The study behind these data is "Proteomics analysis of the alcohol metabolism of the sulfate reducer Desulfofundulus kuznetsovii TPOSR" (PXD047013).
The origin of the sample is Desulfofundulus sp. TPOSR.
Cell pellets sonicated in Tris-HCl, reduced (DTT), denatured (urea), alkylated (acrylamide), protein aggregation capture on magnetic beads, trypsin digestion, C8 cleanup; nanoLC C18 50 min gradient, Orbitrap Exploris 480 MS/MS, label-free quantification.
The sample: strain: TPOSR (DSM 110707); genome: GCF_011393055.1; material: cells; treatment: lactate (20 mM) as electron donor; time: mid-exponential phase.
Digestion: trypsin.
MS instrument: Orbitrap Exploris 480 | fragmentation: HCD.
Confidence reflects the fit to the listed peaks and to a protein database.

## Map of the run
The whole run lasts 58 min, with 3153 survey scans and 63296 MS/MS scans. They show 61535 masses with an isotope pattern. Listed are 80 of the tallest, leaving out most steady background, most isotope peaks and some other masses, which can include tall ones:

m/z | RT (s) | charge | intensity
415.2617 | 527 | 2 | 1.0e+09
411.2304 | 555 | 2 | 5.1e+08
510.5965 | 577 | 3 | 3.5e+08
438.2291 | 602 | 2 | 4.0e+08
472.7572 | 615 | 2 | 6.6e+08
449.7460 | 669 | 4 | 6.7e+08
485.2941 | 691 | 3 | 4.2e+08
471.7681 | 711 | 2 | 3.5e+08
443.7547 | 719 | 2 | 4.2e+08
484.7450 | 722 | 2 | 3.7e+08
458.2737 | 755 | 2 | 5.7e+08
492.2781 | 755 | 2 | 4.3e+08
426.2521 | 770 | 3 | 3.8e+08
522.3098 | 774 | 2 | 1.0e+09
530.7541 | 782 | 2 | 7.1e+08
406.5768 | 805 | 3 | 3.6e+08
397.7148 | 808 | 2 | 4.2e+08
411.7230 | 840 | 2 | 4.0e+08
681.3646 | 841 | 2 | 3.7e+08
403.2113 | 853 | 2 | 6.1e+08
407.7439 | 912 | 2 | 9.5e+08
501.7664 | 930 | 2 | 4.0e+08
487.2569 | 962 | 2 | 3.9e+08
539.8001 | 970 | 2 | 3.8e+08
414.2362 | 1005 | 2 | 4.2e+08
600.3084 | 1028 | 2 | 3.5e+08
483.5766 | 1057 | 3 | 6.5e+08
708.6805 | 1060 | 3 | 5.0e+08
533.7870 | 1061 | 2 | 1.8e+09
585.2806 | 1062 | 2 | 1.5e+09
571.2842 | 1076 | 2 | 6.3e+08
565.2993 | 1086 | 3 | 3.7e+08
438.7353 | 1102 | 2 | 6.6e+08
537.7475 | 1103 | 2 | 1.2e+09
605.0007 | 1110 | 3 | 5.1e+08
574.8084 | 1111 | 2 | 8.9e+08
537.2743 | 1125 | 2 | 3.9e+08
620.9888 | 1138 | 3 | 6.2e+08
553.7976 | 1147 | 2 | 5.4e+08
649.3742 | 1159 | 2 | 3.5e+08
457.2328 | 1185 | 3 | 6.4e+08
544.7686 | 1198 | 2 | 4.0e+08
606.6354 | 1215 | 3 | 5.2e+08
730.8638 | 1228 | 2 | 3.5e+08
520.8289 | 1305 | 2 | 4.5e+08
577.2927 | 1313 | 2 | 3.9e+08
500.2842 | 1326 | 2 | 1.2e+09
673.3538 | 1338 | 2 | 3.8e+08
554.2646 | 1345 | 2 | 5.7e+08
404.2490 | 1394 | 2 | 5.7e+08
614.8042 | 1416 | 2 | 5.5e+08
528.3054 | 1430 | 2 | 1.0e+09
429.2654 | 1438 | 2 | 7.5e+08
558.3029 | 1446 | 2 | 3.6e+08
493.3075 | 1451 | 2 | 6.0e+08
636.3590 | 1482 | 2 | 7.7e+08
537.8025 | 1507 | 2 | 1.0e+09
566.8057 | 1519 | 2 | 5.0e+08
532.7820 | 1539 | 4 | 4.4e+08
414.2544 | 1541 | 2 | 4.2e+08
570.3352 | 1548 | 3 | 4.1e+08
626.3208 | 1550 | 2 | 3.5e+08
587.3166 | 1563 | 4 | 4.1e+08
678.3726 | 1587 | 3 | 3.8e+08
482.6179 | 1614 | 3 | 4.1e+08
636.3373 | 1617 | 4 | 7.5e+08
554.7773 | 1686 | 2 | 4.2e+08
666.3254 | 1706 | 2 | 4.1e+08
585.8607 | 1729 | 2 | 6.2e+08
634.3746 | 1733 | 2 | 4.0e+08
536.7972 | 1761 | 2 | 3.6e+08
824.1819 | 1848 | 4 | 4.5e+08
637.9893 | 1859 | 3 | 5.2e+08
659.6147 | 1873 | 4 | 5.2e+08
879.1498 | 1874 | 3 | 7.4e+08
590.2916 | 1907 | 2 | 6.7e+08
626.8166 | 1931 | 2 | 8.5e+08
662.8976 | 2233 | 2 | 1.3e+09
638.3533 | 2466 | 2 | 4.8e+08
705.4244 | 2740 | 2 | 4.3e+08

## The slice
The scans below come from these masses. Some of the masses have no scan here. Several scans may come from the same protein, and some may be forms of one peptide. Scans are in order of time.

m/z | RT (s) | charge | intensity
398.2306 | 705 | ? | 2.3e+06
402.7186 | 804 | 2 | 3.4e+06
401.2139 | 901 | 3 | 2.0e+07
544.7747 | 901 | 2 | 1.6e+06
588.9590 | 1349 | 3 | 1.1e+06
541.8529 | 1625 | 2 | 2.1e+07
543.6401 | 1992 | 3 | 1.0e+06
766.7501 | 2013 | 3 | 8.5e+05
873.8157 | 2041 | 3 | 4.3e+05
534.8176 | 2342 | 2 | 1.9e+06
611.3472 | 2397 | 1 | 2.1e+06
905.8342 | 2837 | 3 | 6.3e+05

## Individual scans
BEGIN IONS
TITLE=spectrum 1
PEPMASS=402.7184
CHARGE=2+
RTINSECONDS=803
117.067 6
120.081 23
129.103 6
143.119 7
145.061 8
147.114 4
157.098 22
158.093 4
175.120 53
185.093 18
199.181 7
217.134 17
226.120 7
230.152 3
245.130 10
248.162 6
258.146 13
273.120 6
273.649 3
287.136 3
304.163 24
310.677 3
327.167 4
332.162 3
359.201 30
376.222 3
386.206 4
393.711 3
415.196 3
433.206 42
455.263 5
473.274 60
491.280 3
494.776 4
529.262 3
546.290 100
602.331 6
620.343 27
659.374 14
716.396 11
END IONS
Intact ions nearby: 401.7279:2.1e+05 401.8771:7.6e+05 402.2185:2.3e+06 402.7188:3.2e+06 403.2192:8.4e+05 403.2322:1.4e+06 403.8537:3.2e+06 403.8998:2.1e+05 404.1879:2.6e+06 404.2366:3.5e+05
Best hit: SGIIEER at M+1
Est. probability: 0.90
Explained peaks:
| m/z | ion |
|---|---|
| 546.290 | y4 |
| 175.120 | y1 |
| 433.206 | y3 |
| 304.163 | y2 |
| 659.374 | y5 |
| 258.146 | b3 |
| 716.396 | y6 |
| 145.061 | b2 |
| 117.067 | a2 |
| 158.093 | y1-NH3 |
| 287.136 | y2-NH3 |
| 273.649 | y4^2 |
| 415.196 | y3-H2O |
| 529.262 | y4-NH3 |
| 230.152 | a3 |

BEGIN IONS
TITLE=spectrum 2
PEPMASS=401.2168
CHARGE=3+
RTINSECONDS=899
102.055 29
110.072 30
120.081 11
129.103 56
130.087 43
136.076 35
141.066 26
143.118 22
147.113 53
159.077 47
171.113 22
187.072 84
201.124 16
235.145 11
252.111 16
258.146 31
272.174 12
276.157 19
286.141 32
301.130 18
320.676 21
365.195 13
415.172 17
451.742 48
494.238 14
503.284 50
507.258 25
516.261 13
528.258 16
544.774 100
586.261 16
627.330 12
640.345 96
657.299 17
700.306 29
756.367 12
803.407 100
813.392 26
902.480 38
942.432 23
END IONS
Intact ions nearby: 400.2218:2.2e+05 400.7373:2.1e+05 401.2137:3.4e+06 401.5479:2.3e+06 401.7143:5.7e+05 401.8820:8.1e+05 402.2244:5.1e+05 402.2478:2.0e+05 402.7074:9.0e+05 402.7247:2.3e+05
Best hit: LGEVYHNIEK
Est. probability: 0.90
Explained peaks:
| m/z | ion |
|---|---|
| 544.774 | y9^2 |
| 803.407 | y6 |
| 640.345 | y5 |
| 187.072 | internal GE |
| 129.103 | y1-H2O |
| 147.113 | y1 |
| 503.284 | y4 |
| 451.742 | y7^2 |
| 159.077 | internal GE-CO |
| 130.087 | y1-NH3 |
| 902.480 | y7 |
| 136.076 | Imm-Y |
| 286.141 | internal GEV |
| 258.146 | y2-H2O |
| 110.072 | Imm-H |
| 102.055 | Imm-E |
| 813.392 | b7 |
| 507.258 | y8-H2O^2 |
| 143.118 | a2 |
| 171.113 | b2 |
| 320.676 | y5^2 |
| 276.157 | y2 |
| 301.130 | internal YH |
| 415.172 | internal YHN |
| 252.111 | internal HN |
| 528.258 | b9^2 |
| 494.238 | internal HNIE |
| 365.195 | internal HNI |
| 516.261 | y8^2 |

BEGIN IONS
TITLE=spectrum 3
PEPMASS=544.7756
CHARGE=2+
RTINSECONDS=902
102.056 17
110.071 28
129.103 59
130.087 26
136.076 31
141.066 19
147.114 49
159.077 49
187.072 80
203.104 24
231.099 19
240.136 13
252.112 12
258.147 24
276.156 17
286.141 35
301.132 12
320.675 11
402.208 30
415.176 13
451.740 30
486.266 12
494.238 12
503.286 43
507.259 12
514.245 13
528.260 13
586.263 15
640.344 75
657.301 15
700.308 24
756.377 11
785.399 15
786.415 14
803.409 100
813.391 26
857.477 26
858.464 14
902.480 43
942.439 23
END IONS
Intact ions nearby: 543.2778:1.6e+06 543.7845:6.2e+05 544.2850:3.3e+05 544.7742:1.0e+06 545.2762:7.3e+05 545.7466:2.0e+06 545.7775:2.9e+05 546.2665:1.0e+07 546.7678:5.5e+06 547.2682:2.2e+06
Compared with scan 2, the neutral mass is about 113.09 Da lighter. The two peak together, so the shorter may have broken off the longer in the ion source. Shared peaks include that scan's y1, y2, y4, y5, y5^2, y6, y7 and y7^2. Moved by the same mass: scan 2's b7 to 700.308 (b6 here).
Best hit: GEVYHNIEK
Est. probability: 0.99
Explained peaks:
| m/z | ion |
|---|---|
| 803.409 | y6 |
| 187.072 | b2 |
| 640.344 | y5 |
| 129.103 | y1-H2O |
| 147.114 | y1 |
| 159.077 | a2 |
| 902.480 | y7 |
| 503.286 | y4 |
| 286.141 | b3 |
| 136.076 | Imm-Y |
| 402.208 | y6^2 |
| 451.740 | y7^2 |
| 110.071 | Imm-H |
| 130.087 | y1-NH3 |
| 813.391 | b7 |
| 258.147 | a3 |
| 700.308 | b6 |
| 942.439 | b8 |
| 102.056 | Imm-E |
| 276.156 | y2 |
| 785.399 | y6-H2O |
| 586.263 | b5 |
| 528.260 | internal YHNI |
| 514.245 | internal VYHN |
| 415.176 | internal YHN |
| 494.238 | internal HNIE |
| 301.132 | internal YH |
| 252.112 | internal HN |
| 507.259 | y8-H2O^2 |
| 320.675 | y5^2 |

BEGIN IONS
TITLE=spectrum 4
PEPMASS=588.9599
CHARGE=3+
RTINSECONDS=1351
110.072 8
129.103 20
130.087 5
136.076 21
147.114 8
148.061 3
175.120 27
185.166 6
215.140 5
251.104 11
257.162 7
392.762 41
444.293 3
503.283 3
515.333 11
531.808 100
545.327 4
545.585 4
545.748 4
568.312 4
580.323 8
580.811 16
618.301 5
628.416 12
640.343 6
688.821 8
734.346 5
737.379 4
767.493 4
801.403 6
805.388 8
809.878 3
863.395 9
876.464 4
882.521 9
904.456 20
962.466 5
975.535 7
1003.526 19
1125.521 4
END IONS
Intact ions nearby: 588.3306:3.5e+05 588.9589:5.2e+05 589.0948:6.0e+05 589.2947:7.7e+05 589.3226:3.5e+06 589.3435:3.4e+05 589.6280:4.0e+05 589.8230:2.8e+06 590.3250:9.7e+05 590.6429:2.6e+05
Relative to scan 2, the neutral mass is about 563.23 Da heavier. Recurring here: that scan's y1, y4 and y5. Shifted by that mass, divided by the ion's charge: scan 2's b2 to 734.346 (b6 here), b9^2 to 809.878 (b13^2 here).
Best hit: YEDRLGEVYHNIEK
Est. probability: 0.99
Explained peaks:
| m/z | ion |
|---|---|
| 136.076 | Imm-Y |
| 129.103 | y1-H2O |
| 863.395 | b7 |
| 147.114 | y1 |
| 688.821 | b11^2 |
| 110.072 | Imm-H |
| 801.403 | y13^2 |
| 640.343 | y5 |
| 962.466 | b8 |
| 734.346 | b6 |
| 130.087 | y1-NH3 |
| 1125.521 | b9 |
| 809.878 | b13^2 |
| 503.283 | y4 |

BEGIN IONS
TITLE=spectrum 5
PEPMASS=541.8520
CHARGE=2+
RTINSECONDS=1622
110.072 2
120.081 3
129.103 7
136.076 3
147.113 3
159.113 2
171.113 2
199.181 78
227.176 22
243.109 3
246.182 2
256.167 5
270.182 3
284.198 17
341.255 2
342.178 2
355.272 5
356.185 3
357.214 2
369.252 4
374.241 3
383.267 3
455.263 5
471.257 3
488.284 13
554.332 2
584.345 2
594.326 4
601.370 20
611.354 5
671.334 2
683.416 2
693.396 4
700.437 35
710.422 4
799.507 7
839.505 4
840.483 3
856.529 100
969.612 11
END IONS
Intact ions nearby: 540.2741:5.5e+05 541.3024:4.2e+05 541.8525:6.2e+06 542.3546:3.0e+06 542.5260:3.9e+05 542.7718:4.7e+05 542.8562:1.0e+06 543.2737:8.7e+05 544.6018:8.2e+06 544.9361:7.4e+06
Best hit: IIGVVLNQVK
Est. probability: 0.99
Explained peaks:
| m/z | ion |
|---|---|
| 856.529 | y8 |
| 199.181 | a2 |
| 700.437 | y6 |
| 227.176 | b2 |
| 601.370 | y5 |
| 284.198 | b3 |
| 488.284 | y4 |
| 969.612 | y9 |
| 799.507 | y7 |
| 129.103 | y1-H2O |
| 256.167 | internal GVV |
| 355.272 | a4 |
| 455.263 | internal VLNQ |
| 839.505 | y8-NH3 |
| 369.252 | internal IGVV |
| 374.241 | y3 |
| 471.257 | y4-NH3 |
| 270.182 | internal IGV |
| 383.267 | b4 |
| 243.109 | internal NQ |
| 147.113 | y1 |
| 683.416 | y6-NH3 |
| 357.214 | y3-NH3 |
| 584.345 | y5-NH3 |
| 246.182 | y2 |
| 171.113 | internal IG |
| 342.178 | internal NQV |

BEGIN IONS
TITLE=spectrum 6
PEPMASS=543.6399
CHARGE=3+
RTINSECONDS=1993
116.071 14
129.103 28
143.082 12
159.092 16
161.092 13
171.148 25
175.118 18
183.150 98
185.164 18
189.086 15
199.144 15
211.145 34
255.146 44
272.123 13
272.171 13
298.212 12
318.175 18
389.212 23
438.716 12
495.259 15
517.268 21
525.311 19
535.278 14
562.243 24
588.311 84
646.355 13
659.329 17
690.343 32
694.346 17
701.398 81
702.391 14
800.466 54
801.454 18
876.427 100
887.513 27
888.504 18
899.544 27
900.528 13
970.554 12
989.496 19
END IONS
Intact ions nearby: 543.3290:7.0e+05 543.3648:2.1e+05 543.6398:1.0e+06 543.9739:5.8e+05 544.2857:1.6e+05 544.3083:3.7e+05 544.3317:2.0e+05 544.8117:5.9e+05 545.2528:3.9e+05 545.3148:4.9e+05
Best hit: STTAANLAVVLAQAGNK
Est. probability: 0.99
Explained peaks:
| m/z | ion |
|---|---|
| 588.311 | y6 |
| 701.398 | y7 |
| 800.466 | y8 |
| 129.103 | y1-H2O |
| 899.544 | y9 |
| 389.212 | y4 |
| 517.268 | y5 |
| 318.175 | y3 |
| 659.329 | b7 |
| 189.086 | b2 |
| 161.092 | a2 |
| 272.123 | b3-H2O |
| 970.554 | y10 |

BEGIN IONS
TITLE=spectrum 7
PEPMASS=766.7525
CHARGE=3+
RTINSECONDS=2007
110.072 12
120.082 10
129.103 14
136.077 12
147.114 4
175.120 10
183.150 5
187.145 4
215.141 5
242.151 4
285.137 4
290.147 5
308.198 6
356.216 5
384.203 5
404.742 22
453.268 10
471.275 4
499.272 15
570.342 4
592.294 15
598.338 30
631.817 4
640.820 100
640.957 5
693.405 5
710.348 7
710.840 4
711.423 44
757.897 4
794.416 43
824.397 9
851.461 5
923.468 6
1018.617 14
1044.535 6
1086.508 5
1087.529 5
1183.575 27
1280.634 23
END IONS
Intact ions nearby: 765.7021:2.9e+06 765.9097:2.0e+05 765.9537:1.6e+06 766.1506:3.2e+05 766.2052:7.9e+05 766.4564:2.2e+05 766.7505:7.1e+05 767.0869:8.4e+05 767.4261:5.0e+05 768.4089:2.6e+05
Best hit: TIFHVIPPLPPYVNKYEDR
Est. probability: 0.99
Explained peaks:
| m/z | ion |
|---|---|
| 640.820 | y10^2 |
| 711.423 | b6 |
| 794.416 | y13^2 |
| 598.338 | b5 |
| 1183.575 | y9 |
| 1280.634 | y10 |
| 404.742 | b7^2 |
| 592.294 | y9^2 |
| 499.272 | b4 |
| 1018.617 | b9 |
| 110.072 | Imm-H |
| 136.077 | Imm-Y |
| 175.120 | y1 |
| 453.268 | b8^2 |
| 120.082 | Imm-F |
| 824.397 | y6 |
| 710.348 | y5 |
| 923.468 | y7 |
| 308.198 | internal IPP |
| 384.203 | internal FHV |
| 693.405 | b6-H2O |
| 356.216 | b6^2 |
| 215.141 | b2 |
| 290.147 | y2 |
| 187.145 | a2 |
| 285.137 | internal FH |
| 471.275 | a4 |
| 631.817 | y10-H2O^2 |
| 570.342 | a5 |

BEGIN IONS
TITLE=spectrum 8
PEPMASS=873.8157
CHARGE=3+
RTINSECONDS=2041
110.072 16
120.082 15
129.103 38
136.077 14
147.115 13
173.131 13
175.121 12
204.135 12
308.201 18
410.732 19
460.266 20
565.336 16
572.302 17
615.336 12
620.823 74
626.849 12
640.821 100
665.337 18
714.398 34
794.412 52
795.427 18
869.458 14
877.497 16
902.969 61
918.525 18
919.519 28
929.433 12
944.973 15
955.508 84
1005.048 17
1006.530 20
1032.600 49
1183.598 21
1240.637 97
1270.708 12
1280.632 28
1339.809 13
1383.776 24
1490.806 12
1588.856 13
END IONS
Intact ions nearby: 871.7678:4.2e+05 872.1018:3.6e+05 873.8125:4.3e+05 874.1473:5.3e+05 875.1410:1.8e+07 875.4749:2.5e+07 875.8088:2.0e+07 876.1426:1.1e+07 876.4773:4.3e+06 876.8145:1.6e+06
Against scan 7, the neutral mass is about 321.19 Da heavier. Shared peaks include that scan's y1, y9, y10, y10^2 and y13^2. Moved by the same mass, divided by the ion's charge: scan 7's b5 to 919.519 (b8 here), b6 to 1032.600 (b9 here), b7^2 to 565.336 (b10^2 here), b9 to 1339.809 (b12 here).
Best hit: AHLTIFHVIPPLPPYVNKYEDR
Est. probability: 0.90
Explained peaks:
| m/z | ion |
|---|---|
| 640.821 | y10^2 |
| 794.412 | y13^2 |
| 1032.600 | b9 |
| 1280.632 | y10 |
| 919.519 | b8 |
| 1183.598 | y9 |
| 460.266 | b8^2 |
| 410.732 | b7^2 |
| 308.201 | internal IPP |
| 110.072 | Imm-H |
| 565.336 | b10^2 |
| 120.082 | Imm-F |
| 136.077 | Imm-Y |
| 1339.809 | b12 |
| 175.121 | y1 |
| 1490.806 | y12 |

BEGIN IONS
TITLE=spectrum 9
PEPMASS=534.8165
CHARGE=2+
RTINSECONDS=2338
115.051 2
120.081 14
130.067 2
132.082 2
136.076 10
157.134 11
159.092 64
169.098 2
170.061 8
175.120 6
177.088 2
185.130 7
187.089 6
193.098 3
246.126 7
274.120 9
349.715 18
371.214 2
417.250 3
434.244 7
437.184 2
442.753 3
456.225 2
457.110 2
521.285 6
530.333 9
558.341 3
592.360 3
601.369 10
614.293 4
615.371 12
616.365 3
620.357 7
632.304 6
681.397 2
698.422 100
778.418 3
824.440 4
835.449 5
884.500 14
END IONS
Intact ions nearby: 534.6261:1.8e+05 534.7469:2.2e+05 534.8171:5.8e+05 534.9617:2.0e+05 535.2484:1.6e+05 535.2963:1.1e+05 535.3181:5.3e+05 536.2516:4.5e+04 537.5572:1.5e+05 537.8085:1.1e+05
Best hit: ALWPALLER
Est. probability: 0.99
Explained peaks:
| m/z | ion |
|---|---|
| 698.422 | y6 |
| 159.092 | Imm-W |
| 349.715 | y6^2 |
| 884.500 | y7 |
| 157.134 | a2 |
| 601.369 | y5 |
| 530.333 | y4 |
| 185.130 | b2 |
| 434.244 | y7-NH3^2 |
| 175.120 | y1 |
| 521.285 | b5-H2O |
| 417.250 | y3 |
| 442.753 | y7^2 |
| 681.397 | y6-NH3 |
| 169.098 | internal PA |
| 371.214 | b3 |

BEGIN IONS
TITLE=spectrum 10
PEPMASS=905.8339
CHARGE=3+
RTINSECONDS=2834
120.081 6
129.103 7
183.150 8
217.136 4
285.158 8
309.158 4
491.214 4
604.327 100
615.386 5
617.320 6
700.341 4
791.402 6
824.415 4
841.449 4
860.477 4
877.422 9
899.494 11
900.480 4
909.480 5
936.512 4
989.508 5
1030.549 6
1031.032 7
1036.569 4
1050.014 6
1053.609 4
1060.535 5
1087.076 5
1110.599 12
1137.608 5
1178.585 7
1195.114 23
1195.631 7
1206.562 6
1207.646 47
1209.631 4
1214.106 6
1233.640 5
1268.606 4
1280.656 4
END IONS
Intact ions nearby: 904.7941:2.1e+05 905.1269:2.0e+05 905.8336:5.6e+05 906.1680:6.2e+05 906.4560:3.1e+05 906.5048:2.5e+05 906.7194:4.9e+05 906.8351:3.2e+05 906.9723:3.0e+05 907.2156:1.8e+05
Best hit: NGLVENLTLVTSGPIPPNPAELLGSGR
Est. probability: 0.60
Other contenders: something unlisted 0.40
Explained peaks:
| m/z | ion |
|---|---|
| 604.327 | y12^2 |
| 1207.646 | y12 |
| 1110.599 | y11 |
| 899.494 | y9 |
| 285.158 | b3 |
| 1137.608 | b11-NH3 |
| 841.449 | b8 |
| 936.512 | b9-H2O |
| 824.415 | b8-NH3 |
| 1053.609 | b10 |
| 309.158 | internal PPN |
| 1036.569 | b10-NH3 |

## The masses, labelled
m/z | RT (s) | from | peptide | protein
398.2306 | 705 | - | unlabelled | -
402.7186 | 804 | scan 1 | SGIIEER at M+1 | mqnA
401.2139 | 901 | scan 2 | LGEVYHNIEK | Universal stress protein family protein (A0A1M6J4N6)
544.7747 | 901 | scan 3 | GEVYHNIEK | Universal stress protein family protein (A0A1M6J4N6)
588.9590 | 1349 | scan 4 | YEDRLGEVYHNIEK | Universal stress protein family protein (A0A1M6J4N6)
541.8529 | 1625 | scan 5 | IIGVVLNQVK | non-specific protein-tyrosine kinase (A0A1M6LPX4)
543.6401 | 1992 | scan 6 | STTAANLAVVLAQAGNK | non-specific protein-tyrosine kinase (A0A1M6LPX4)
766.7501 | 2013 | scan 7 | TIFHVIPPLPPYVNKYEDR | Universal stress protein family protein (A0A1M6J4N6)
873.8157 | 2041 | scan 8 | AHLTIFHVIPPLPPYVNKYEDR | Universal stress protein family protein (A0A1M6J4N6)
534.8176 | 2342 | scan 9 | ALWPALLER | non-specific protein-tyrosine kinase (A0A1M6LPX4)
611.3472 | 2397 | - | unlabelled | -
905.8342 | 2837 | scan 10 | NGLVENLTLVTSGPIPPNPAELLGSGR (uncertain) | non-specific protein-tyrosine kinase (A0A1M6LPX4), if the peptide is right

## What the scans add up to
- Scans 2, 3, 4, 7 and 8: 5 peptides of Universal stress protein family protein (SAMN02745219_02505, A0A1M6J4N6, Desulfofundulus thermosubterraneus). These scans cover residues 31-62 of its 66 residues.
- Scans 5, 6 and 9: 3 peptides of non-specific protein-tyrosine kinase (SAMN02745219_03210, A0A1M6LPX4, Desulfofundulus thermosubterraneus). These scans cover residues 56-72, 142-150 and 205-214 of its 237 residues. Scan 10 may belong here too.